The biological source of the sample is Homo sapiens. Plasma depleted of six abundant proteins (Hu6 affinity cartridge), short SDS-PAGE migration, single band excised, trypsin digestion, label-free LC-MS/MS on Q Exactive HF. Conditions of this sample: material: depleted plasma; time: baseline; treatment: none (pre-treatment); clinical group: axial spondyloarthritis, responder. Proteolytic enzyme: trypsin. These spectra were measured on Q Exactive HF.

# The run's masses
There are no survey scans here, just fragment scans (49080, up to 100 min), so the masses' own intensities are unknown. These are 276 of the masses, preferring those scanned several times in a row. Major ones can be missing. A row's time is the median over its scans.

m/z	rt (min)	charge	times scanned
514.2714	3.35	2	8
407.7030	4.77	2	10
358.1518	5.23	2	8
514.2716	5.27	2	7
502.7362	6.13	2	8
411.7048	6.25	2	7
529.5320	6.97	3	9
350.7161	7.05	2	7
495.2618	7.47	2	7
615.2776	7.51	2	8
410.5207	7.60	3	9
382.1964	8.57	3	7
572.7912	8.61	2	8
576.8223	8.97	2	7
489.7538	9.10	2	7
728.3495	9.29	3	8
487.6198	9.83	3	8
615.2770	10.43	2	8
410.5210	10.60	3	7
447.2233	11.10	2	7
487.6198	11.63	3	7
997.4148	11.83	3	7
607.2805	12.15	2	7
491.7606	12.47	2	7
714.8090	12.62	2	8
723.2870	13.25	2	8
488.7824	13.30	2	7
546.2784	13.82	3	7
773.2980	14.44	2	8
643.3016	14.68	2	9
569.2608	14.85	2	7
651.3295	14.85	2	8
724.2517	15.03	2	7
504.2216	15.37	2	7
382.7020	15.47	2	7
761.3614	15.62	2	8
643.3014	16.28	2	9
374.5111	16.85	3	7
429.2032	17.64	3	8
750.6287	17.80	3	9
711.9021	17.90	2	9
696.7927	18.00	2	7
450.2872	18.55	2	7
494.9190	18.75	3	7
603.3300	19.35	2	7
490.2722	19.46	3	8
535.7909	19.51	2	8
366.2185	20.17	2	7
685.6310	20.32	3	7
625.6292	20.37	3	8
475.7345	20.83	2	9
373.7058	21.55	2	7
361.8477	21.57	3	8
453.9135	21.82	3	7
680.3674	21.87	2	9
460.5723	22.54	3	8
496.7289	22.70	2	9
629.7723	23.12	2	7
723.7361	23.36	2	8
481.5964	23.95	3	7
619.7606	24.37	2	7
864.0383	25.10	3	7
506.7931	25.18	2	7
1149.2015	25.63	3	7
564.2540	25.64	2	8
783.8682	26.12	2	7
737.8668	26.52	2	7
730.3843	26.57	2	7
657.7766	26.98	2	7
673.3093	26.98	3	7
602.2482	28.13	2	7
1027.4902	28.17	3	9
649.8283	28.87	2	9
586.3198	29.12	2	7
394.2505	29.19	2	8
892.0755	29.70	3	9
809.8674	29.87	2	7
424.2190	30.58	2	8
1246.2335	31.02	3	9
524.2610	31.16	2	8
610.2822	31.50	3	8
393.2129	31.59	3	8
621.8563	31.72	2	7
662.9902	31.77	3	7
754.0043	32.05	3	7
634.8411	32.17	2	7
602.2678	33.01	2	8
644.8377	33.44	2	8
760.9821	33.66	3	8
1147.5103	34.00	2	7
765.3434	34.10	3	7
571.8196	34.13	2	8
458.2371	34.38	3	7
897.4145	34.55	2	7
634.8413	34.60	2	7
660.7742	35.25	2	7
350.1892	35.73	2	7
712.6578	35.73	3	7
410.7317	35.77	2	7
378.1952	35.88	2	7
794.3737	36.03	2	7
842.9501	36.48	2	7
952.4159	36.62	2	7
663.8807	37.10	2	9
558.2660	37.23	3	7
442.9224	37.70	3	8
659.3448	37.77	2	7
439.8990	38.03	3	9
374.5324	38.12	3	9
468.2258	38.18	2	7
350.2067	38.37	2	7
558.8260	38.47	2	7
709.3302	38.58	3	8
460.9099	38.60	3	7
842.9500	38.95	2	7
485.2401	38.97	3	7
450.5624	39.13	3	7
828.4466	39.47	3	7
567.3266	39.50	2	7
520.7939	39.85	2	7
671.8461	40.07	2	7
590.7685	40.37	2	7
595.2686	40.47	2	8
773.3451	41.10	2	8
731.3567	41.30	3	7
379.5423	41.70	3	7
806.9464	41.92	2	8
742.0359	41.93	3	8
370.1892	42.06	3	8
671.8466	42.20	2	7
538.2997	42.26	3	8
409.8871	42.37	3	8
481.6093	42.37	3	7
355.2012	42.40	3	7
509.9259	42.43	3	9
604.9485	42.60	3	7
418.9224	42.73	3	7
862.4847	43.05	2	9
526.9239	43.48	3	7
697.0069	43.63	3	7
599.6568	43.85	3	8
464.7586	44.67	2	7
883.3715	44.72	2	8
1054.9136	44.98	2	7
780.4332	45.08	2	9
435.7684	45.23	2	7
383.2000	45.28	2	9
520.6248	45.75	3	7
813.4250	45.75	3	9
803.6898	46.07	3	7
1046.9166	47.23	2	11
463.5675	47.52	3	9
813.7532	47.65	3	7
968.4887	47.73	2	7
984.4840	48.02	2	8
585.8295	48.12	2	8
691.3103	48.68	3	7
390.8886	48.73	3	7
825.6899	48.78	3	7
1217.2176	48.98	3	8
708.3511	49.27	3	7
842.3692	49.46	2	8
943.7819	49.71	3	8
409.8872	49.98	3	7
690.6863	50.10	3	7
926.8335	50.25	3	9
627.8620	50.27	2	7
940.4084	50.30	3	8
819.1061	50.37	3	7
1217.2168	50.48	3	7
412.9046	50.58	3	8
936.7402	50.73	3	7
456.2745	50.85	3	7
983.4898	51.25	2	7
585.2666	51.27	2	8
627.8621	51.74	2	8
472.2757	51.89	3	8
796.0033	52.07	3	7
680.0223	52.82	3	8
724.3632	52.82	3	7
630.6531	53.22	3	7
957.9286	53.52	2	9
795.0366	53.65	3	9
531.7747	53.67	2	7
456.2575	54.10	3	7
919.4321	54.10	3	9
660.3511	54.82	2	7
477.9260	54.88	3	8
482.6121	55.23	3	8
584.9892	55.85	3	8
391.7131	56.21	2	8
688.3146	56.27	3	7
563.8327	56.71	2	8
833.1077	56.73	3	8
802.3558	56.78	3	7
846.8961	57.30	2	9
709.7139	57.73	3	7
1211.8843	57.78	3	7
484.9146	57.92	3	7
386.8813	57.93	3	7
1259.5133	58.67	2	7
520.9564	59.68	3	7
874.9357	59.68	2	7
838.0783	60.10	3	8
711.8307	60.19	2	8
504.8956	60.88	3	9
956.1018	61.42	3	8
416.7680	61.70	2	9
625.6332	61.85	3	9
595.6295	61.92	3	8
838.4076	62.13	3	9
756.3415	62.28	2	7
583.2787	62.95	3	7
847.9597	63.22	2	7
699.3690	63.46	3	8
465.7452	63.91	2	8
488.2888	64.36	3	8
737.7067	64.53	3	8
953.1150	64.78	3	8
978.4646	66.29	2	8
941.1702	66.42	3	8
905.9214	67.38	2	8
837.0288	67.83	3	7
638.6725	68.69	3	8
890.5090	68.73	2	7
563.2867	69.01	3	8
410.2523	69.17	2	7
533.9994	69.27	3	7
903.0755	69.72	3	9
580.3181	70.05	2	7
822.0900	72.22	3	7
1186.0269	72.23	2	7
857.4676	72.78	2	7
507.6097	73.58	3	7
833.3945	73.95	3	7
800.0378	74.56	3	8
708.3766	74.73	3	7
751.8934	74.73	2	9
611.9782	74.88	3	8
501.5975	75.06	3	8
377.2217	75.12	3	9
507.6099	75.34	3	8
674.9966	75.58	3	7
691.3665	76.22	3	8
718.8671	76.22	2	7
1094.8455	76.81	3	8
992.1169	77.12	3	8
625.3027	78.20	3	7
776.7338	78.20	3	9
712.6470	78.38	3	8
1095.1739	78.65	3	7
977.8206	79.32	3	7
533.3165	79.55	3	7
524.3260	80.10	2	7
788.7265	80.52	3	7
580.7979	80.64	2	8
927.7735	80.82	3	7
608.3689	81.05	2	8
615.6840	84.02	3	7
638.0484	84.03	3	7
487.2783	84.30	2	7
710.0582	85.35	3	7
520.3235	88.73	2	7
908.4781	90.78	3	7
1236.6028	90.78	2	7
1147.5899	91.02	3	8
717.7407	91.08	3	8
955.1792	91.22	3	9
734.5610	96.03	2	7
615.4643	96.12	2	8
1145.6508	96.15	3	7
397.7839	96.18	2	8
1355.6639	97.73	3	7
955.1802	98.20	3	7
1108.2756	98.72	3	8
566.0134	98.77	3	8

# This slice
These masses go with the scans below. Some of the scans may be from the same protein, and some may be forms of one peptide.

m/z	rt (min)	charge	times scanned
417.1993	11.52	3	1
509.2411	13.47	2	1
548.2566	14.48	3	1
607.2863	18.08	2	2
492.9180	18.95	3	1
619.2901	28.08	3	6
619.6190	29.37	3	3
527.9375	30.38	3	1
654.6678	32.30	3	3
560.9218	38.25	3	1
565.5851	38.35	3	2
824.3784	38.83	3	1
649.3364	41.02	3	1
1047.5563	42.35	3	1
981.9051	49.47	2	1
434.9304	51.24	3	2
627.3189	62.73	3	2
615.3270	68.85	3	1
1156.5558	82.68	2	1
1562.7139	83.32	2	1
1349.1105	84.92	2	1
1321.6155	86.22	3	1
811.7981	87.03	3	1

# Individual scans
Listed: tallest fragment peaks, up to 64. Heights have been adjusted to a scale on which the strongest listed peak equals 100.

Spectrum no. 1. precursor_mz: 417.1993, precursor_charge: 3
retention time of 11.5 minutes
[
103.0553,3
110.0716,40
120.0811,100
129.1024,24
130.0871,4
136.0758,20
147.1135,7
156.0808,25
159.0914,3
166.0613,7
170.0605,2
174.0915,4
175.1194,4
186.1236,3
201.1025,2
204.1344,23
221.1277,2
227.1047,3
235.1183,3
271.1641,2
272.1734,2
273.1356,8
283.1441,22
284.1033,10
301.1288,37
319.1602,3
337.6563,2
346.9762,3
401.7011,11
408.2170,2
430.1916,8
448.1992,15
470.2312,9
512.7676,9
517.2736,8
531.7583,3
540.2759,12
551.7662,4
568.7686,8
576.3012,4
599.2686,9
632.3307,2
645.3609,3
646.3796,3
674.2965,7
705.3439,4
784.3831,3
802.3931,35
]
Assignment: FYHPEKEDGK [99%]
From: Complement C3 (C3, P01024)
Peak labels: 147.1135 y(1) +K, 204.1344 y(2) +G, 319.1602 y(3) +D, 576.3012 y(5) +KE, 705.3439 y(6) +E, 470.2312 y(8)++ +HP, 551.7662 y(9)++ +Y, 448.1992 b(3) +FYH, 674.2965 b(5) +PE, 337.6563 b(5)++, 802.3931 b(6) +K, 401.7011 b(6)++, 129.1024 y(1)-H2O, 130.0871 y(1)-NH3, 186.1236 y(2)-H2O, 430.1916 b(3)-H2O, 784.3831 b(6)-H2O, 283.1441 a(2), 227.1047 int PE, 235.1183 int HP, 273.1356 int YH-CO, 301.1288 int YH, 599.2686 int PEKED, 110.0716 immonium H, 120.0811 immonium F, 136.0758 immonium Y

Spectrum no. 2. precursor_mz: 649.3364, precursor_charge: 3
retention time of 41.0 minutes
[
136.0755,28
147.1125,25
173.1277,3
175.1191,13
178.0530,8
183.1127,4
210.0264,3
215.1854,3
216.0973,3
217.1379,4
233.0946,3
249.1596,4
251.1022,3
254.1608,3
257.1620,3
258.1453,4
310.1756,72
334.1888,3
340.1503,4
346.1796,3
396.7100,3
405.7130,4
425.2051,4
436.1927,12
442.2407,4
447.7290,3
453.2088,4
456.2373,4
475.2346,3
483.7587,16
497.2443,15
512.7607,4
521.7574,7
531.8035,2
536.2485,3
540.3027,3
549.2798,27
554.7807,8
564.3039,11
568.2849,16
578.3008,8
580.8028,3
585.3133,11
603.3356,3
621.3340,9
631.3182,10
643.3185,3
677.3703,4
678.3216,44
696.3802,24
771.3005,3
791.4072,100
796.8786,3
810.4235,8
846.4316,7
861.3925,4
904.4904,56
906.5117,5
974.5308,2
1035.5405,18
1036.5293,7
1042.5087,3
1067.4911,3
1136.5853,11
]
Assignment: RPQDAKNTMILEIC[Carbamidomethyl]TR [99%]
From: Complement C3 (C3, P01024)
Peak labels: 175.1191 y(1) +R, 436.1927 y(3) +C[Carbamidomethyl]T, 549.2798 y(4) +I, 678.3216 y(5) +E, 791.4072 y(6) +L, 904.4904 y(7) +I, 1035.5405 y(8) +M, 1136.5853 y(9) +T, 254.1608 b(2) +RP, 497.2443 b(4) +QD, 568.2849 b(5) +A, 696.3802 b(6) +K, 810.4235 b(7) +N, 405.7130 b(7)++, 456.2373 b(8)++ +T, 1042.5087 b(9) +M, 521.7574 b(9)++, 578.3008 b(10)++ +I, 396.7100 b(7)-H2O++, 447.7290 b(8)-NH3++, 512.7607 b(9)-H2O++, 216.0973 int NT, 233.0946 int TM, 346.1796 int TMI, 475.2346 int KNTM

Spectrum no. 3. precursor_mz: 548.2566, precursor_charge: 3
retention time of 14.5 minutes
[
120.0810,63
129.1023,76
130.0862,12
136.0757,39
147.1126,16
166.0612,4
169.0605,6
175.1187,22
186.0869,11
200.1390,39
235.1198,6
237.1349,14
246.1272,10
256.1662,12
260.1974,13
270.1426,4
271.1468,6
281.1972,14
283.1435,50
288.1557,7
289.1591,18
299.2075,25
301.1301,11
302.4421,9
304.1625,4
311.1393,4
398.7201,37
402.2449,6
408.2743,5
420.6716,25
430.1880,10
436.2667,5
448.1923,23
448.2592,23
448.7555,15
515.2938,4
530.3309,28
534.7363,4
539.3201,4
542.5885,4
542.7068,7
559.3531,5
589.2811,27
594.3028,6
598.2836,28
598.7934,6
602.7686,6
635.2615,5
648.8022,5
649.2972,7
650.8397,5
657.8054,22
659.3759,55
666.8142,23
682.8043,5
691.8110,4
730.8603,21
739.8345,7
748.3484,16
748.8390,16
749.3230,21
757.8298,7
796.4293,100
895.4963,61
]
Relative to scan 1, the neutral mass is about 393.17 Da heavier. The peaks in common include that scan's b(3) and y(1). Shifted by that mass, divided by the ion's charge: scan 1's y(8)++ to 666.8142 (y(11)++ here), y(9)++ to 748.3484 (y(12)++ here).
Assignment: FYHPEKEDGKLNK and a calcium ion in place of two protons (+37.947 Da), position not fixed by the fragments [90%]
From: Complement C3 (C3, P01024)
Peak labels: 147.1126 y(1) +K, 559.3531 y(5), 598.2836 y(10)++, 666.8142 y(11)++ +H, 748.3484 y(12)++ +Y, 311.1393 b(2) +FY, 448.1923 b(3) +H, 420.6716 b(6)++ +PE[Cation:Ca]K, 542.7068 b(8)++ +ED, 635.2615 b(10)++ +GK, 691.8110 b(11)++ +L, 748.8390 b(12)++ +N, 129.1023 y(1)-H2O, 130.0862 y(1)-NH3, 589.2811 y(10)-H2O++, 657.8054 y(11)-H2O++, 430.1880 b(3)-H2O, 682.8043 b(11)-H2O++, 739.8345 b(12)-H2O++, 283.1435 a(2), 542.5885 p-NH3+++, 299.2075 int GKL, 120.0810 immonium F, 136.0757 immonium Y

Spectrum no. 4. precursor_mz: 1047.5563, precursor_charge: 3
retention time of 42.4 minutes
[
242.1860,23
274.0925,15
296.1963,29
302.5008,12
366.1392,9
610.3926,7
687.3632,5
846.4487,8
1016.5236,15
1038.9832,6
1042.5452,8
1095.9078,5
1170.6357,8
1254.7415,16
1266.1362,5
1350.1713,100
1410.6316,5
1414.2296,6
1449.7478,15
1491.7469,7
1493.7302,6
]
Assignment: VTIKPAPETEKRPQ[Deamidated]DAKNTMILEIC[Carbamidomethyl]TR [40%]; alternatively VTIKPAPETEKR[Deamidated]PQDAKNTMILEIC[Carbamidomethyl]TR [5%]
From: Complement C3 (C3, P01024), if the peptide is right
Peak labels, taking the likeliest candidate: 1449.7478 y(12), 1266.1362 y(21)++, 1350.1713 y(23)++ +PA, 1414.2296 y(24)++ +K, 610.3926 b(6), 846.4487 b(15)++, 296.1963 b(3)-H2O, 242.1860 int IK

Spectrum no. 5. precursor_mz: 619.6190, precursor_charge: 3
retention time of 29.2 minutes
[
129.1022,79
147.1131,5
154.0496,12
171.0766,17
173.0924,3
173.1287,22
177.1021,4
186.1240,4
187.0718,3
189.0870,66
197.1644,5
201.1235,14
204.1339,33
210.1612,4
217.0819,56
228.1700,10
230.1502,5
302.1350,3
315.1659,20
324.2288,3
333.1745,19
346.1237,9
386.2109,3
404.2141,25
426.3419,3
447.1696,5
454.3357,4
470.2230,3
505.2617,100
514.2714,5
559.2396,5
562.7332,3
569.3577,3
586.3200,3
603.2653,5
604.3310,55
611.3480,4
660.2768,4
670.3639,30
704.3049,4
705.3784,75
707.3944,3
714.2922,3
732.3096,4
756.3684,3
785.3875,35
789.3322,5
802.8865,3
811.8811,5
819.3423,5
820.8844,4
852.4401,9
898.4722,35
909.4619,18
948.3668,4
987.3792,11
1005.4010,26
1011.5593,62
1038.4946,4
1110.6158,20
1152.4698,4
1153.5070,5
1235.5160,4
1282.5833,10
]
Assignment: SEETKEN[Deamidated]EGFTVTAEGK [99%]
From: Complement C3 (C3, P01024)
Peak labels: 147.1131 y(1) +K, 204.1339 y(2) +G, 333.1745 y(3) +E, 404.2141 y(4) +A, 505.2617 y(5) +T, 604.3310 y(6) +V, 705.3784 y(7) +T, 852.4401 y(8) +F, 909.4619 y(9) +G, 1038.4946 y(10) +E, 1282.5833 y(12) +EN[Deamidated], 756.3684 y(14)++ +TK, 820.8844 y(15)++ +E, 217.0819 b(2) +SE, 346.1237 b(3) +E, 447.1696 b(4) +T, 704.3049 b(6) +KE, 819.3423 b(7) +N[Deamidated], 948.3668 b(8) +E, 1005.4010 b(9) +G, 1152.4698 b(10) +F, 129.1022 y(1)-H2O, 186.1240 y(2)-H2O, 315.1659 y(3)-H2O, 586.3200 y(6)-H2O, 811.8811 y(15)-H2O++, 987.3792 b(9)-H2O, 1235.5160 b(11)-H2O, 189.0870 a(2), 173.0924 int TA, 173.1287 int TV-CO, 187.0718 int EG, 201.1235 int TV, 230.1502 int TK, 302.1350 int TAE

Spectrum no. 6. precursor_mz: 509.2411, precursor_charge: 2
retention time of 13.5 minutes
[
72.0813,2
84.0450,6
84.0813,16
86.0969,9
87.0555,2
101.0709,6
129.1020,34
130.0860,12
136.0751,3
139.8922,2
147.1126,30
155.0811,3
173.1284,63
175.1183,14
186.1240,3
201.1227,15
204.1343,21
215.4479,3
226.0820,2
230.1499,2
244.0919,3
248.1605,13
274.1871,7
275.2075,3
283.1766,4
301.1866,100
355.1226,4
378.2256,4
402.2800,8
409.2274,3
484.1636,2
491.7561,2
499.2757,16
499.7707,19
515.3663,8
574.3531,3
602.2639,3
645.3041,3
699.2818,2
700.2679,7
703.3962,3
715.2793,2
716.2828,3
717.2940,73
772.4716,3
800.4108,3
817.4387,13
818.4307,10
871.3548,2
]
Assignment: NRW[Oxidation]EDPGK [70%]
From: Complement C3 (C3, P01024), if the peptide is right
Peak labels: 147.1126 y(1) +K, 204.1343 y(2) +G, 301.1866 y(3) +P, 602.2639 b(4), 717.2940 b(5) +D, 129.1020 y(1)-H2O, 130.0860 y(1)-NH3, 186.1240 y(2)-H2O, 283.1766 y(3)-H2O, 699.2818 b(5)-H2O, 700.2679 b(5)-NH3, 87.0555 a(1), 155.0811 int PG, 84.0450 immonium E-H2O, 84.0813 immonium K-NH3

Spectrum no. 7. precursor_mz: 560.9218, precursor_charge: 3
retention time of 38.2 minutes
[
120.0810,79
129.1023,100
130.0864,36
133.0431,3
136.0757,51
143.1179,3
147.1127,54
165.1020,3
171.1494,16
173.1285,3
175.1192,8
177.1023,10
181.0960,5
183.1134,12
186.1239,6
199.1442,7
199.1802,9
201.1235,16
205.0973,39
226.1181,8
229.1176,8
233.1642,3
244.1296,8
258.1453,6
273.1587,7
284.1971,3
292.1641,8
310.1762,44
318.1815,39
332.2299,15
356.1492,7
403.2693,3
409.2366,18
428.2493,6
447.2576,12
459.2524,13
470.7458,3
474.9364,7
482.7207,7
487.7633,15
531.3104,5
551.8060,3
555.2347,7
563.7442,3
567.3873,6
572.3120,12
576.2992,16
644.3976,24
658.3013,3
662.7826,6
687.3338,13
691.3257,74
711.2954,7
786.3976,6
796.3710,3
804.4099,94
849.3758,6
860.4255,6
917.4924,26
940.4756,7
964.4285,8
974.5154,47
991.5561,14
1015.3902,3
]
Assignment: LDKAC[Carbamidomethyl]EPGVDYVYK plus an aluminium ion in place of three protons (+23.958 Da), site not determined [90%]
From: Complement C3 (C3, P01024)
Peak labels: 147.1127 y(1) +K, 310.1762 y(2) +Y, 409.2366 y(3) +V, 572.3120 y(4) +Y, 711.2954 y(5) +D[Cation:Al], 356.1492 y(5)++, 964.4285 y(8) +PGV, 482.7207 y(8)++, 662.7826 y(11)++ +AC[Carbamidomethyl]E, 229.1176 b(2) +LD, 428.2493 b(4) +KA, 555.2347 b(10)++, 129.1023 y(1)-H2O, 130.0864 y(1)-NH3, 292.1641 y(2)-H2O, 849.3758 y(7)-H2O, 796.3710 b(7)-H2O, 201.1235 a(2), 133.0431 immonium C(cam), 136.0757 immonium Y

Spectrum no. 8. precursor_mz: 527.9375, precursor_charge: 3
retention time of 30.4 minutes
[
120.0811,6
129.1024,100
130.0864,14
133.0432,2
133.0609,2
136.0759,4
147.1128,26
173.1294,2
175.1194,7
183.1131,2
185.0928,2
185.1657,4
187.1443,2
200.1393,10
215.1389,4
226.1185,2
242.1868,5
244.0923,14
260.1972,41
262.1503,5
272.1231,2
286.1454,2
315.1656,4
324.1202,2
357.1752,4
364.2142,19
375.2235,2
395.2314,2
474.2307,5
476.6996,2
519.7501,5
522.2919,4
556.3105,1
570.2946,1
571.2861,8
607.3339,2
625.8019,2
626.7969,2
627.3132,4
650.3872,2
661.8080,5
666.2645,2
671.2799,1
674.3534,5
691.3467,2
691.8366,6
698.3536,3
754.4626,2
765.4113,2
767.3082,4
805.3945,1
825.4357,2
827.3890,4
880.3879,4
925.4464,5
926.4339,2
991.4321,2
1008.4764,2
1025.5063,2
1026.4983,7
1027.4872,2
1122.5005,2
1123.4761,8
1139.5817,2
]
Assignment: AKDQLTC[Carbamidomethyl]N[Deamidated]KFDLK [99%]
From: Complement C3 (C3, P01024)
Peak labels: 147.1128 y(1) +K, 260.1972 y(2) +L, 375.2235 y(3) +D, 522.2919 y(4) +F, 650.3872 y(5) +K, 765.4113 y(6) +N[Deamidated], 925.4464 y(7) +C[Carbamidomethyl], 1026.4983 y(8) +T, 1139.5817 y(9) +L, 570.2946 y(9)++, 691.8366 y(11)++ +DQ, 200.1393 b(2) +AK, 315.1656 b(3) +D, 556.3105 b(5) +QL, 661.8080 b(11)++, 129.1024 y(1)-H2O, 130.0864 y(1)-NH3, 242.1868 y(2)-H2O, 1008.4764 y(8)-H2O, 625.8019 y(10)-NH3++, 183.1131 b(2)-NH3, 357.1752 int DQL, 120.0811 immonium F, 133.0432 immonium C(cam)

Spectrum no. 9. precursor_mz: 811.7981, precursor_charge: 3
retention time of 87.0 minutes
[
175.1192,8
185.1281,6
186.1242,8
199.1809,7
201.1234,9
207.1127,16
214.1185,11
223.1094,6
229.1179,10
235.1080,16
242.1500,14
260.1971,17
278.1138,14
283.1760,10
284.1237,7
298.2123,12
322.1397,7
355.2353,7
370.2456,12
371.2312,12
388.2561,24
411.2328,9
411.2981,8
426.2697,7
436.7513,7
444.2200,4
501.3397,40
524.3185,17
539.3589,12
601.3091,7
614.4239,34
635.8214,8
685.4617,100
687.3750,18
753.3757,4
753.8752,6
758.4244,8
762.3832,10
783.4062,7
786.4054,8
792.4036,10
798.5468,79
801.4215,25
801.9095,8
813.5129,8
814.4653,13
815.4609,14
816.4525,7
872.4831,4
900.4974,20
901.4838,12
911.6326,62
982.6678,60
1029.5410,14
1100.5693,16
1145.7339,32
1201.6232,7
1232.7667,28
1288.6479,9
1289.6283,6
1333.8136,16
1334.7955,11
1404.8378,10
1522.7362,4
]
Assignment: PGKQLYNVEATSYALLALLQLK [99%]
From: Complement C3 (C3, P01024)
Peak labels: 260.1971 y(2) +LK, 388.2561 y(3) +Q, 501.3397 y(4) +L, 614.4239 y(5) +L, 685.4617 y(6) +A, 798.5468 y(7) +L, 911.6326 y(8) +L, 982.6678 y(9) +A, 1145.7339 y(10) +Y, 1232.7667 y(11) +S, 1333.8136 y(12) +T, 1404.8378 y(13) +A, 283.1760 b(3) +PGK, 411.2328 b(4) +Q, 524.3185 b(5) +L, 687.3750 b(6) +Y, 801.4215 b(7) +N, 900.4974 b(8) +V, 1029.5410 b(9) +E, 1100.5693 b(10) +A, 1201.6232 b(11) +T, 601.3091 b(11)++, 1288.6479 b(12) +S, 1522.7362 b(14) +YA, 370.2456 y(3)-H2O, 371.2312 y(3)-NH3, 783.4062 b(7)-H2O, 635.8214 b(12)-H2O++, 753.3757 b(14)-NH3++, 901.4838 b(17)-H2O++, 185.1281 int AL, 186.1242 int GK, 201.1234 int VE-CO, 207.1127 int YA-CO, 214.1185 int NV, 229.1179 int VE, 235.1080 int YA, 242.1500 int QL, 278.1138 int YN, 298.2123 int ALL, 322.1397 int SYA, 355.2353 int LLQ, 411.2981 int LLAL, 426.2697 int ALLQ, 753.8752 b(14)-NH3++ isotope

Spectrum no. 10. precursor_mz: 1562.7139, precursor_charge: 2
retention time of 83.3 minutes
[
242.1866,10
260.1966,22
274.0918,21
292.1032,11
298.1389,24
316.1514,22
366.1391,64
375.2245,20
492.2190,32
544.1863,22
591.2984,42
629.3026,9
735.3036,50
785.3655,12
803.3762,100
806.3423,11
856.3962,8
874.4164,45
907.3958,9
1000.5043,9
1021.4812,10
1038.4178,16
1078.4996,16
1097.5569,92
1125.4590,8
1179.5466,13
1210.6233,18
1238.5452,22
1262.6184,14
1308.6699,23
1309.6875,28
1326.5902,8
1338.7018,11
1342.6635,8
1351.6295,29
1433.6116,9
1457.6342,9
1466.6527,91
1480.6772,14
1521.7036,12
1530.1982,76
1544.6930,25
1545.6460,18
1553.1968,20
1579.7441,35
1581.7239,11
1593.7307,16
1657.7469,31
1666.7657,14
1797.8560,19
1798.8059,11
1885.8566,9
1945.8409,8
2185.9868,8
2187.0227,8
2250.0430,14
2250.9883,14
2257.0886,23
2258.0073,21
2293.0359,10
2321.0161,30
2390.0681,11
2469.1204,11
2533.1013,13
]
Assignment: YRGDQDATMSILDISMM[Oxidation]TGFAPDTDDLK as its M+1 isotope [90%]; alternatively YRGDQDATMSILDISM[Oxidation]MTGFAPDTDDLK as its M+1 isotope [10%]
From: Complement C3 (C3, P01024)
Peak labels, taking the likeliest candidate: 260.1966 y(2) +LK, 375.2245 y(3) +D, 591.2984 y(5) +TD, 803.3762 y(7) +PD, 874.4164 y(8) +A, 1021.4812 y(9) +F, 1078.4996 y(10) +G, 1179.5466 y(11) +T, 1326.5902 y(12) +M[Oxidation], 1457.6342 y(13) +M, 1657.7469 y(15) +IS, 1885.8566 y(17) +LD, 1480.6772 y(27)++, 492.2190 b(4), 735.3036 b(6) +QD, 806.3423 b(7) +A, 907.3958 b(8) +T, 1038.4178 b(9) +M, 1125.4590 b(10) +S, 1238.5452 b(11) +I, 1351.6295 b(12) +L, 1466.6527 b(13) +D, 1579.7441 b(14) +I, 1666.7657 b(15) +S, 2321.0161 b(21), 2533.1013 b(23) +PD, 242.1866 y(2)-H2O, 785.3655 y(7)-H2O, 856.3962 y(8)-H2O, 2185.9868 b(20)-CH4SO, 2293.0359 a(21), 1530.1982 p-CH4SO++, 1553.1968 p-H2O++, 298.1389 int DIS-H2O, 316.1514 int DIS, 544.1863 int PDTDD

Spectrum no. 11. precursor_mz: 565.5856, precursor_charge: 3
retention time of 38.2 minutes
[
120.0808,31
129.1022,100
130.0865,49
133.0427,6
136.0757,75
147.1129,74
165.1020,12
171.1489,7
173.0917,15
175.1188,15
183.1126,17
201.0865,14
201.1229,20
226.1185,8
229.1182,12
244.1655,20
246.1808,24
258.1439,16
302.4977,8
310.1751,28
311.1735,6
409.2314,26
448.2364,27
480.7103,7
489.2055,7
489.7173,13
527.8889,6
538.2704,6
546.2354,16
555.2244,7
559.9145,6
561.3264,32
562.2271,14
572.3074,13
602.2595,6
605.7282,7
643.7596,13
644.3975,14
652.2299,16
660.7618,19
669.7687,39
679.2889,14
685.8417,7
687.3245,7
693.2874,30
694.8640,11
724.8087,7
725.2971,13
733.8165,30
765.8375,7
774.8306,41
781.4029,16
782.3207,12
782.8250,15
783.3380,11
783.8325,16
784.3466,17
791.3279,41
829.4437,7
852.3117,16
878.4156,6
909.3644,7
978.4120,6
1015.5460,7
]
Assignment: unknown

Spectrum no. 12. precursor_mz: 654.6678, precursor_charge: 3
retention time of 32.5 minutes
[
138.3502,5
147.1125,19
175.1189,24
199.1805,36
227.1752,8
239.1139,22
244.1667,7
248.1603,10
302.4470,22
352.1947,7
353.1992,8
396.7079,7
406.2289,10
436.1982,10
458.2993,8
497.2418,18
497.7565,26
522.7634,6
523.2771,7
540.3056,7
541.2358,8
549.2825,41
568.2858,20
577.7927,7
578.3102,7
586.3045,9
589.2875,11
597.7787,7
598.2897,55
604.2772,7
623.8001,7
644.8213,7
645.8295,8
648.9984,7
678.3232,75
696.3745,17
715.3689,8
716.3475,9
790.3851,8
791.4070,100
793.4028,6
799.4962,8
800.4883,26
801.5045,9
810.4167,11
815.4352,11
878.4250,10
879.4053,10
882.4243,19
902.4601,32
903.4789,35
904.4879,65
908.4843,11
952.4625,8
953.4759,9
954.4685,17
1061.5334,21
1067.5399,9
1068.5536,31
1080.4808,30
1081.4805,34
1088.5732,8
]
Compared with scan 2, the neutral mass is about 15.99 Da heavier. Recurring here: scan 2's b(6), b(7), y(1), y(3), y(4), y(5), y(6) and y(7). Moved by the same mass, divided by the ion's charge: that scan's b(10)++ to 586.3045.
Assignment: RPQDAKNTM[Oxidation]ILEIC[Carbamidomethyl]TR [99%]
From: Complement C3 (C3, P01024)
Peak labels: 175.1189 y(1) +R, 436.1982 y(3) +C[Carbamidomethyl]T, 549.2825 y(4) +I, 678.3232 y(5) +E, 791.4070 y(6) +L, 904.4879 y(7) +I, 497.2418 b(4), 568.2858 b(5) +A, 696.3745 b(6) +K, 810.4167 b(7) +N, 586.3045 b(10)++ +TM[Oxidation]I, 1088.5732 y(9)-CH4SO, 793.4028 b(7)-NH3, 396.7079 b(7)-H2O++, 577.7927 b(10)-NH3++, 648.9984 p-NH3+++

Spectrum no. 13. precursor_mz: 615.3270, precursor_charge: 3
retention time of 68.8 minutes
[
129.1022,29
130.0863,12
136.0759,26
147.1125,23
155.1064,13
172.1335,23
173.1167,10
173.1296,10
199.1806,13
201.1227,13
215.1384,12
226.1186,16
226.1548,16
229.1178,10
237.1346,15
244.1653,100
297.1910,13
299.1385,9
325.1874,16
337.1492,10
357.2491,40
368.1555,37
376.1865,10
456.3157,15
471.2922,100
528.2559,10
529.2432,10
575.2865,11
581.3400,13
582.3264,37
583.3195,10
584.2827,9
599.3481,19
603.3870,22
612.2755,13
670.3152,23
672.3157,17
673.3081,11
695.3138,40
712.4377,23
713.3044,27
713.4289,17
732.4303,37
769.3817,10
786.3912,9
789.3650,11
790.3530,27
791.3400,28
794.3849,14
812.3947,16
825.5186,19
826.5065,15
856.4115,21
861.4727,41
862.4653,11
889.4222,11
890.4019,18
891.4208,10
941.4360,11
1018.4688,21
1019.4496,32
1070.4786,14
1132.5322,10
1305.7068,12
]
Assignment: VHQ[Deamidated]YFN[Deamidated]VELIQPGAVK [65%]; alternatively VHQYFN[Deamidated]VELIQPGAVK as its M+1 isotope [20%]
From: Complement C3 (C3, P01024)
Peak labels, taking the likeliest candidate: 147.1125 y(1) +K, 471.2922 y(5), 599.3481 y(6) +Q, 712.4377 y(7) +I, 825.5186 y(8) +L, 237.1346 b(2) +VH, 529.2432 b(4) +Q[Deamidated]Y, 791.3400 b(6) +FN[Deamidated], 890.4019 b(7) +V, 1019.4496 b(8) +E, 1132.5322 b(9) +L, 129.1022 y(1)-H2O, 130.0863 y(1)-NH3, 582.3264 y(6)-NH3, 226.1186 int PGA, 325.1874 int PGAV, 136.0759 immonium Y

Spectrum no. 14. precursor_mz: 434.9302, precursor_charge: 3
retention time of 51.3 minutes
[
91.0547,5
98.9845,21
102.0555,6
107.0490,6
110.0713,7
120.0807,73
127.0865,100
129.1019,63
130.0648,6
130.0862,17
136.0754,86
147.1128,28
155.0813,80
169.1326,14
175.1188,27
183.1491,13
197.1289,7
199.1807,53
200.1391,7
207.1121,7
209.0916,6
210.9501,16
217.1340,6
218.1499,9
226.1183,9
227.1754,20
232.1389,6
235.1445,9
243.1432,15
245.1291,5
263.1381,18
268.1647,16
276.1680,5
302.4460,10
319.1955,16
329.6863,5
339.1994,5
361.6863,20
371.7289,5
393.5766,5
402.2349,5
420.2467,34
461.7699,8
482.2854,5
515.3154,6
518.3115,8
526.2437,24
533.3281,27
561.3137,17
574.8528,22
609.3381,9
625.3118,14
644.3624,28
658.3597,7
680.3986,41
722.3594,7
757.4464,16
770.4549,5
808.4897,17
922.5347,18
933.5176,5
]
Assignment: GPLLNKFLTTAK [99%]
From: Complement C3 (C3, P01024)
Peak labels: 147.1128 y(1) +K, 218.1499 y(2) +A, 319.1955 y(3) +T, 420.2467 y(4) +T, 533.3281 y(5) +L, 680.3986 y(6) +F, 808.4897 y(7) +K, 922.5347 y(8) +N, 461.7699 y(8)++, 518.3115 y(9)++ +L, 574.8528 y(10)++ +L, 155.0813 b(2) +GP, 268.1647 b(3) +L, 770.4549 b(7), 129.1019 y(1)-H2O, 130.0862 y(1)-NH3, 200.1391 y(2)-H2O, 402.2349 y(4)-H2O, 515.3154 y(5)-H2O, 127.0865 a(2), 199.1807 int LL-CO, 227.1754 int LL, 243.1432 int NK, 276.1680 int KF, 120.0807 immonium F

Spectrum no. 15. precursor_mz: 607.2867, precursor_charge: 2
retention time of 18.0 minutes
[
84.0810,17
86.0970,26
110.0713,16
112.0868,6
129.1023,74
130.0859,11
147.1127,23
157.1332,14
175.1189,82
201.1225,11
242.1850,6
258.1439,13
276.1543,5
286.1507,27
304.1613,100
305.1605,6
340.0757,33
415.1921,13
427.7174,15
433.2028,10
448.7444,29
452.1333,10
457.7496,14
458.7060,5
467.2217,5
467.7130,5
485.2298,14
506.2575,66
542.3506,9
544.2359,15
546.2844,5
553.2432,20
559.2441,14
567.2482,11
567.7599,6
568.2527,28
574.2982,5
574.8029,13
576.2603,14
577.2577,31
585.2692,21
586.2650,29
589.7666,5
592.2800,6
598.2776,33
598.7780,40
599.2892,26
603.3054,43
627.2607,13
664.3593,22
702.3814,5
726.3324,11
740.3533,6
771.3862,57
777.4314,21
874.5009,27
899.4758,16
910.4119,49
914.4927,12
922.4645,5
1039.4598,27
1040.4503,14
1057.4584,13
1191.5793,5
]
Assignment: SDDKVTLEER and a sodium ion in place of a proton (+21.982 Da), position not fixed by the fragments [90%]
From: Complement C3 (C3, P01024)
Peak labels: 175.1189 y(1) +R, 304.1613 y(2) +E, 433.2028 y(3) +E, 546.2844 y(4) +L, 874.5009 y(7) +KVT, 340.0757 b(3) +SD[Cation:Na]D, 910.4119 b(8), 1039.4598 b(9) +E, 286.1507 y(2)-H2O, 415.1921 y(3)-H2O, 598.2776 p-H2O++, 598.7780 p-NH3++, 84.0810 immonium K-NH3, 86.0970 immonium L/I, 112.0868 immonium R-NH3

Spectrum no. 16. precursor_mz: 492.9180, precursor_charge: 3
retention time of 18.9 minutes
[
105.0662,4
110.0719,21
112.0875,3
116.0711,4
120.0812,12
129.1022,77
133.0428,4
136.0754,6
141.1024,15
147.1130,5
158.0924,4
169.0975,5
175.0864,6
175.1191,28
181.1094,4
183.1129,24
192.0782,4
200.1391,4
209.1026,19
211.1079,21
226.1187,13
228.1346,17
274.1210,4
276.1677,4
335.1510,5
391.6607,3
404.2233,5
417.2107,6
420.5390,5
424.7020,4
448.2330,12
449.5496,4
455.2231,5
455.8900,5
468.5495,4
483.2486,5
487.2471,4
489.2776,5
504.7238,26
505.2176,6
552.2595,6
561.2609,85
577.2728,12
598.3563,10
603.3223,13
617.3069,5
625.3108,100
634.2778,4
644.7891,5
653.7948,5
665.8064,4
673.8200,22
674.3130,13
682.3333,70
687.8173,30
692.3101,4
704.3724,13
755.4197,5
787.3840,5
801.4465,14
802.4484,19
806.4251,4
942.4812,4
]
Assignment: LNKLC[Carbamidomethyl]RDELC[Carbamidomethyl]R [99%]
From: Complement C3 (C3, P01024)
Peak labels: 175.1191 y(1) +R, 335.1510 y(2) +C[Carbamidomethyl], 448.2330 y(3) +L, 577.2728 y(4) +E, 692.3101 y(5) +D, 424.7020 y(6)++ +R, 504.7238 y(7)++ +C[Carbamidomethyl], 561.2609 y(8)++ +L, 625.3108 y(9)++ +K, 417.2107 y(9)+++, 682.3333 y(10)++ +N, 455.2231 y(10)+++, 228.1346 b(2) +LN, 158.0924 y(1)-NH3, 552.2595 y(8)-H2O++, 673.8200 y(10)-NH3++, 211.1079 b(2)-NH3, 200.1391 a(2), 487.2471 p-NH3+++, 274.1210 int LC[Carbamidomethyl], 112.0875 immonium R-NH3, 133.0428 immonium C(cam)

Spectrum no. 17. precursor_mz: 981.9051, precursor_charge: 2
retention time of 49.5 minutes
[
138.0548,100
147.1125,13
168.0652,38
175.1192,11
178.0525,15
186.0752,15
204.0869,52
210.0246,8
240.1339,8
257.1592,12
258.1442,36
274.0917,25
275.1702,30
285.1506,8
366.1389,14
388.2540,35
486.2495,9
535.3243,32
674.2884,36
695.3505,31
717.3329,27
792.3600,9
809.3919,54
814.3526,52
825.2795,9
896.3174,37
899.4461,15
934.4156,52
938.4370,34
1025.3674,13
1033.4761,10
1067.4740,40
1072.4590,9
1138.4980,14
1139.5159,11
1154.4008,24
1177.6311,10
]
Assignment: DELC[Carbamidomethyl]RC[Trioxidation]AEENC[Carbamidomethyl]FIQK [85%]
From: Complement C3 (C3, P01024)
Peak labels: 147.1125 y(1) +K, 275.1702 y(2) +Q, 388.2540 y(3) +I, 535.3243 y(4) +F, 695.3505 y(5) +C[Carbamidomethyl], 809.3919 y(6) +N, 938.4370 y(7) +E, 1067.4740 y(8) +E, 1138.4980 y(9) +A, 674.2884 b(5), 825.2795 b(6) +C[Trioxidation], 896.3174 b(7) +A, 1025.3674 b(8) +E, 1154.4008 b(9) +E, 257.1592 y(2)-H2O, 258.1442 y(2)-NH3, 792.3600 y(6)-NH3

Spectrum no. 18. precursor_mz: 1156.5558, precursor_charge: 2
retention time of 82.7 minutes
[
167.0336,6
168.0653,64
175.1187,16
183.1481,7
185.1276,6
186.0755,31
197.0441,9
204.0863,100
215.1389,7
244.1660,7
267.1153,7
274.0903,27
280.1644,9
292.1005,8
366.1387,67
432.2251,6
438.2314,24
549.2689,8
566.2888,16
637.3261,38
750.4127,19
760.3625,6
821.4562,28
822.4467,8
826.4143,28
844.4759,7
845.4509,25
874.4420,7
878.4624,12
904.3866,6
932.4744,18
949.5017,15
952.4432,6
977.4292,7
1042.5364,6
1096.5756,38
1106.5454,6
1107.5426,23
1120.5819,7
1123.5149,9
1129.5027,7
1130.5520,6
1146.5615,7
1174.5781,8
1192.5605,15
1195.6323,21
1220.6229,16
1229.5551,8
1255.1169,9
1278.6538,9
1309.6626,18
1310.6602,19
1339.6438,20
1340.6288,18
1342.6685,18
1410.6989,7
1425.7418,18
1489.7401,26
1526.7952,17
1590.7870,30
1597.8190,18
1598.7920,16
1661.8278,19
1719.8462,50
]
Assignment: GGYGSTQATFM[Oxidation]VFQALAQYQK [99%]
From: Complement C3 (C3, P01024)
Peak labels: 438.2314 y(3) +YQK, 566.2888 y(4) +Q, 637.3261 y(5) +A, 750.4127 y(6) +L, 821.4562 y(7) +A, 949.5017 y(8) +Q, 1096.5756 y(9) +F, 1195.6323 y(10) +V, 1342.6685 y(11) +M[Oxidation], 1489.7401 y(12) +F, 1590.7870 y(13) +T, 1661.8278 y(14) +A, 549.2689 y(4)-NH3, 932.4744 y(8)-NH3, 1425.7418 y(12)-CH4SO, 1526.7952 y(13)-CH4SO, 1597.8190 y(14)-CH4SO

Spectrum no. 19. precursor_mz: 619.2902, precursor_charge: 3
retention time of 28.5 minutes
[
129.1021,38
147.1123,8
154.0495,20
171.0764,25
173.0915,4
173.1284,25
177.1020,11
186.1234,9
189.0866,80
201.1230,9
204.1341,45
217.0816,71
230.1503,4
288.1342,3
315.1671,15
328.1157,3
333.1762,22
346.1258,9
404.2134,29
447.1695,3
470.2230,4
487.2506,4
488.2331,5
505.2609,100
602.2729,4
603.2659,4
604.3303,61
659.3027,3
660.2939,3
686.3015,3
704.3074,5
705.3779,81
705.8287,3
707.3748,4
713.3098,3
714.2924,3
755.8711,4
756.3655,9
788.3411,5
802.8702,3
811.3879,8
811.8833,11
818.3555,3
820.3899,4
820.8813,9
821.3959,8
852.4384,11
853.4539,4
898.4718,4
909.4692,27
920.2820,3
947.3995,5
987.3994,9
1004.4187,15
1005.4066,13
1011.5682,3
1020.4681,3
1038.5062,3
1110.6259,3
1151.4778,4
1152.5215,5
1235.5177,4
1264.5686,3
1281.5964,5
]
Relative to scan 5, this peptide measures about 0.99 Da lighter. Recurring here: scan 5's y(3), y(4), y(5), y(6), y(7), y(8), y(9) and y(10). Moved by the same mass: that scan's b(7) to 818.3555, b(8) to 947.3995, b(9) to 1004.4187, b(10) to 1151.4778, y(12) to 1281.5964.
Assignment: SEETKENEGFTVTAEGK [99%]
From: Complement C3 (C3, P01024)
Peak labels: 147.1123 y(1) +K, 204.1341 y(2) +G, 333.1762 y(3) +E, 404.2134 y(4) +A, 505.2609 y(5) +T, 604.3303 y(6) +V, 705.3779 y(7) +T, 852.4384 y(8) +F, 909.4692 y(9) +G, 1038.5062 y(10) +E, 1281.5964 y(12) +EN, 755.8711 y(14)++ +TK, 820.3899 y(15)++ +E, 217.0816 b(2) +SE, 346.1258 b(3) +E, 447.1695 b(4) +T, 288.1342 b(5)++ +K, 704.3074 b(6) +E, 818.3555 b(7) +N, 947.3995 b(8) +E, 1004.4187 b(9) +G, 1151.4778 b(10) +F, 129.1021 y(1)-H2O, 186.1234 y(2)-H2O, 315.1671 y(3)-H2O, 487.2506 y(5)-H2O, 488.2331 y(5)-NH3, 1264.5686 y(12)-NH3, 811.3879 y(15)-H2O++, 811.8833 y(15)-NH3++, 328.1157 b(3)-H2O, 686.3015 b(6)-H2O, 987.3994 b(9)-NH3, 1235.5177 b(11)-NH3, 189.0866 a(2), 173.0915 int TA, 173.1284 int TV-CO, 201.1230 int TV, 230.1503 int TK

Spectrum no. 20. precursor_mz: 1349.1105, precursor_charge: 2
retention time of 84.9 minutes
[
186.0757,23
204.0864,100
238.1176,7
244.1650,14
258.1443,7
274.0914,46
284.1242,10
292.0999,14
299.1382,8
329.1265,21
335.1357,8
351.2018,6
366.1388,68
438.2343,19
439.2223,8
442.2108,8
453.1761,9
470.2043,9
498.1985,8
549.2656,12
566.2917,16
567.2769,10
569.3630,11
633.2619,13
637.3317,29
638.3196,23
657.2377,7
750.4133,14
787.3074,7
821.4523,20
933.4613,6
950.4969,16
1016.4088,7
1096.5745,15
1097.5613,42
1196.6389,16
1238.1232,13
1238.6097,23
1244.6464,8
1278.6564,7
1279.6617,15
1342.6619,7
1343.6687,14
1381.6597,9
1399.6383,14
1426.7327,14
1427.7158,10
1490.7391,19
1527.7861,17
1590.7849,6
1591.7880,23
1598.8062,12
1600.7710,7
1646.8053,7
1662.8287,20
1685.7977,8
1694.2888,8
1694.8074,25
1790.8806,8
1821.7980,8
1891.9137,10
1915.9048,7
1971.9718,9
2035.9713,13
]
Assignment: YYGGGYGSTQATFM[Oxidation]VFQ[Deamidated]ALAQYQK as its M+1 isotope [90%]
From: Complement C3 (C3, P01024)
Peak labels: 438.2343 y(3) +YQK, 566.2917 y(4) +Q, 637.3317 y(5) +A, 750.4133 y(6) +L, 821.4523 y(7) +A, 950.4969 y(8) +Q[Deamidated], 1097.5613 y(9) +F, 1196.6389 y(10) +V, 1343.6687 y(11) +M[Oxidation], 1490.7391 y(12) +F, 1591.7880 y(13) +T, 1662.8287 y(14) +A, 1790.8806 y(15) +Q, 1891.9137 y(16) +T, 2035.9713 y(18) +GS, 498.1985 b(5), 258.1443 y(2)-NH3, 549.2656 y(4)-NH3, 933.4613 y(8)-NH3, 1279.6617 y(11)-CH4SO, 1426.7327 y(12)-CH4SO, 1527.7861 y(13)-CH4SO, 1971.9718 y(18)-CH4SO, 787.3074 b(8)-H2O, 1016.4088 b(10)-H2O, 299.1382 a(2), 470.2043 a(5), 335.1357 int YGGG

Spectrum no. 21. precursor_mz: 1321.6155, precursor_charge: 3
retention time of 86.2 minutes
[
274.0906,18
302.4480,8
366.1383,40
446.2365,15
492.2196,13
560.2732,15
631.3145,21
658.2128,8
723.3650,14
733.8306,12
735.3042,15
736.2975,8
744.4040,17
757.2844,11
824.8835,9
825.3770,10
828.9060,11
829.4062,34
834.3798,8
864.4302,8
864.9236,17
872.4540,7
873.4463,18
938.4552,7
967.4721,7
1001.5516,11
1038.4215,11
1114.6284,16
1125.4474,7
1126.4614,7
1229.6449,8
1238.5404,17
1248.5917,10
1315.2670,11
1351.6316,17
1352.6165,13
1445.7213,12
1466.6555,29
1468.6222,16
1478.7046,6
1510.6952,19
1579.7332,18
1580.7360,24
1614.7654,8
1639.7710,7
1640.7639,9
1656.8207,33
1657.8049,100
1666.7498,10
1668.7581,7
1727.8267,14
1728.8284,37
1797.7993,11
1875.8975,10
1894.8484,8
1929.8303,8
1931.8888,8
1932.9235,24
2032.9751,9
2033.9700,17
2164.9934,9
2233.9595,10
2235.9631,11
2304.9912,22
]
Assignment: YRGDQDATMSILDISMMTGFAPDTDDLKQ[Deamidated]LANGVDR as its M+1 isotope [90%]
From: Complement C3 (C3, P01024)
Peak labels: 446.2365 y(4), 560.2732 y(5) +N, 631.3145 y(6) +A, 744.4040 y(7) +L, 873.4463 y(8) +Q[Deamidated], 1001.5516 y(9) +K, 1114.6284 y(10) +L, 1229.6449 y(11) +D, 1445.7213 y(13) +TD, 723.3650 y(13)++, 1657.8049 y(15) +PD, 829.4062 y(15)++, 1728.8284 y(16) +A, 864.9236 y(16)++, 1875.8975 y(17) +F, 938.4552 y(17)++, 1932.9235 y(18) +G, 2033.9700 y(19) +T, 2164.9934 y(20) +M, 1248.5917 y(23)++ +ISM, 492.2196 b(4), 735.3042 b(6) +QD, 1038.4215 b(9) +ATM, 1125.4474 b(10) +S, 1238.5404 b(11) +I, 1351.6316 b(12) +L, 1466.6555 b(13) +D, 733.8306 b(13)++, 1579.7332 b(14) +I, 1666.7498 b(15) +S, 1797.7993 b(16) +M, 2233.9595 b(20), 2304.9912 b(21) +A, 1639.7710 y(15)-H2O, 1640.7639 y(15)-NH3, 824.8835 b(15)-H2O++, 825.3770 b(15)-NH3++, 1315.2670 p-H2O+++, 1580.7360 b(14) isotope

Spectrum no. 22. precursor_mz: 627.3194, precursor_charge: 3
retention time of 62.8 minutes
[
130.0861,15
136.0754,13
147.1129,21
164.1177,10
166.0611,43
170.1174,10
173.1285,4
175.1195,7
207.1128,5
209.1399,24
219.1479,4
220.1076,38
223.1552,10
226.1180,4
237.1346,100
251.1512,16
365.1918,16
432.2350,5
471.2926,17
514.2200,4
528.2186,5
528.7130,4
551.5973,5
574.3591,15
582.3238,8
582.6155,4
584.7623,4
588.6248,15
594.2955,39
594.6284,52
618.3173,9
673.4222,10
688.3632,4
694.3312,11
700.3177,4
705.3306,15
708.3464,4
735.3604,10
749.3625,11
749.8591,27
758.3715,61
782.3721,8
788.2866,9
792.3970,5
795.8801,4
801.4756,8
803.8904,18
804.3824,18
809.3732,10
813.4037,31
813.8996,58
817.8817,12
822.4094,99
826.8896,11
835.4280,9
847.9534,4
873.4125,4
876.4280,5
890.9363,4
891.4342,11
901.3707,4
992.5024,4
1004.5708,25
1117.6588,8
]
Assignment: VHQYFNVELIQPGAVK and a potassium ion in place of a proton (+37.956 Da), position not fixed by the fragments [90%]
From: Complement C3 (C3, P01024)
Peak labels: 147.1129 y(1) +K, 471.2926 y(5), 992.5024 y(9), 758.3715 y(13)++, 822.4094 y(14)++ +Q, 890.9363 y(15)++ +H, 594.2955 y(15)+++, 237.1346 b(2) +VH, 365.1918 b(3) +Q, 528.2186 b(8)++, 584.7623 b(9)++ +L, 705.3306 b(11)++ +IQ, 782.3721 b(13)++ +PG, 817.8817 b(14)++ +A, 130.0861 y(1)-NH3, 582.3238 y(6)-NH3, 749.8591 y(13)-NH3++, 813.4037 y(14)-H2O++, 813.8996 y(14)-NH3++, 809.3732 b(14)-NH3++, 209.1399 a(2), 226.1180 int QP, 136.0754 immonium Y, 594.6284 y(15)+++ isotope

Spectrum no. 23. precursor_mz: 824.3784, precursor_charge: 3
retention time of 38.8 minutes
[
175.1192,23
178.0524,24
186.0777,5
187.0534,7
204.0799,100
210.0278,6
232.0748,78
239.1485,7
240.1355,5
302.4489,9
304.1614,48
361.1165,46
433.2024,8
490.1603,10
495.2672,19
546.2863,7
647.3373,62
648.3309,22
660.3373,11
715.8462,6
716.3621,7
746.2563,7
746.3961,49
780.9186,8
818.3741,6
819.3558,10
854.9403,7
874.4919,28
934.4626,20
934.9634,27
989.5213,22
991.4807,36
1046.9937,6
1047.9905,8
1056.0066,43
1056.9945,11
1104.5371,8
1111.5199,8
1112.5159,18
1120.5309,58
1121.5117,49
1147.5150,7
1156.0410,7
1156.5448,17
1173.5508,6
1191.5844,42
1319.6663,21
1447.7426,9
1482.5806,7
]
Against scan 15, this peptide measures about 1257.55 Da heavier. The peaks in common include scan 15's y(1), y(2), y(3), y(4) and y(7).
Assignment: C[Carbamidomethyl]AEENC[Carbamidomethyl]FIQKSDDKVTLEER [99%]
From: Complement C3 (C3, P01024)
Peak labels: 175.1192 y(1) +R, 304.1614 y(2) +E, 433.2024 y(3) +E, 546.2863 y(4) +L, 647.3373 y(5) +T, 746.3961 y(6) +V, 874.4919 y(7) +K, 989.5213 y(8) +D, 495.2672 y(8)++, 1104.5371 y(9) +D, 1191.5844 y(10) +S, 1319.6663 y(11) +K, 660.3373 y(11)++, 1447.7426 y(12) +Q, 780.9186 y(13)++ +I, 934.4626 y(15)++ +C[Carbamidomethyl]F, 991.4807 y(16)++ +N, 1056.0066 y(17)++ +E, 1120.5309 y(18)++ +E, 1156.0410 y(19)++ +A, 232.0748 b(2) +C[Carbamidomethyl]A, 361.1165 b(3) +E, 490.1603 b(4) +E, 1482.5806 b(12), 715.8462 y(12)-NH3++, 1046.9937 y(17)-H2O++, 1111.5199 y(18)-H2O++, 1147.5150 y(19)-NH3++, 204.0799 a(2), 818.3741 p-H2O+++, 934.9634 y(15)++ isotope, 1156.5448 y(19)++ isotope

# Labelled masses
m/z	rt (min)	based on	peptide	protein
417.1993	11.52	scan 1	FYHPEKEDGK	C3
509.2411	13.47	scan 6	NRW[Oxidation]EDPGK (uncertain)	C3, if the peptide is right
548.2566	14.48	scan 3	FYHPEKEDGKLNK with a calcium ion in place of two protons (+37.947 Da); the site is not settled	C3
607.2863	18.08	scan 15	SDDKVTLEER, carrying a sodium ion in place of a proton (+21.982 Da) at an undetermined site	C3
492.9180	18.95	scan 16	LNKLC[Carbamidomethyl]RDELC[Carbamidomethyl]R	C3
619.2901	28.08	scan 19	SEETKENEGFTVTAEGK	C3
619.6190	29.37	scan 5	SEETKEN[Deamidated]EGFTVTAEGK	C3
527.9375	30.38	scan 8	AKDQLTC[Carbamidomethyl]N[Deamidated]KFDLK	C3
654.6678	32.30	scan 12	RPQDAKNTM[Oxidation]ILEIC[Carbamidomethyl]TR	C3
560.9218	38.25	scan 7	LDKAC[Carbamidomethyl]EPGVDYVYK with an aluminium ion in place of three protons (+23.958 Da) (unlocalised)	C3
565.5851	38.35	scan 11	not assigned	-
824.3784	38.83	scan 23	C[Carbamidomethyl]AEENC[Carbamidomethyl]FIQKSDDKVTLEER	C3
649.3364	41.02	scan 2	RPQDAKNTMILEIC[Carbamidomethyl]TR	C3
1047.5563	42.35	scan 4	VTIKPAPETEKRPQ[Deamidated]DAKNTMILEIC[Carbamidomethyl]TR (only a guess)	C3, if the peptide is right
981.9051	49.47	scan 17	DELC[Carbamidomethyl]RC[Trioxidation]AEENC[Carbamidomethyl]FIQK	C3
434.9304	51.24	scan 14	GPLLNKFLTTAK	C3
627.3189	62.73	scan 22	VHQYFNVELIQPGAVK and a potassium ion in place of a proton (+37.956 Da), position not fixed by the fragments	C3
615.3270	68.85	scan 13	VHQ[Deamidated]YFN[Deamidated]VELIQPGAVK (uncertain)	C3
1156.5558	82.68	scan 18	GGYGSTQATFM[Oxidation]VFQALAQYQK	C3
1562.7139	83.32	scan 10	YRGDQDATMSILDISMM[Oxidation]TGFAPDTDDLK as its M+1 isotope (site uncertain)	C3
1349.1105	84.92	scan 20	YYGGGYGSTQATFM[Oxidation]VFQ[Deamidated]ALAQYQK as its M+1 isotope	C3
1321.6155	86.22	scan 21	YRGDQDATMSILDISMMTGFAPDTDDLKQ[Deamidated]LANGVDR as its M+1 isotope	C3
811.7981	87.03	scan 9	PGKQLYNVEATSYALLALLQLK	C3

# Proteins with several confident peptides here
- Scans 1, 2, 3, 5, 7, 8, 9, 10, 12, 13, 14, 15, 16, 17, 18, 19, 20, 21, 22 and 23: 17 peptides of Complement C3 (C3, P01024). These scans cover residues 1204-1215, 1223-1244, 1261-1284, 1321-1337, 1352-1364, 1376-1427, 1463-1478 and 1492-1546 of its 1663 residues. Scans 4 and 6 may belong here too.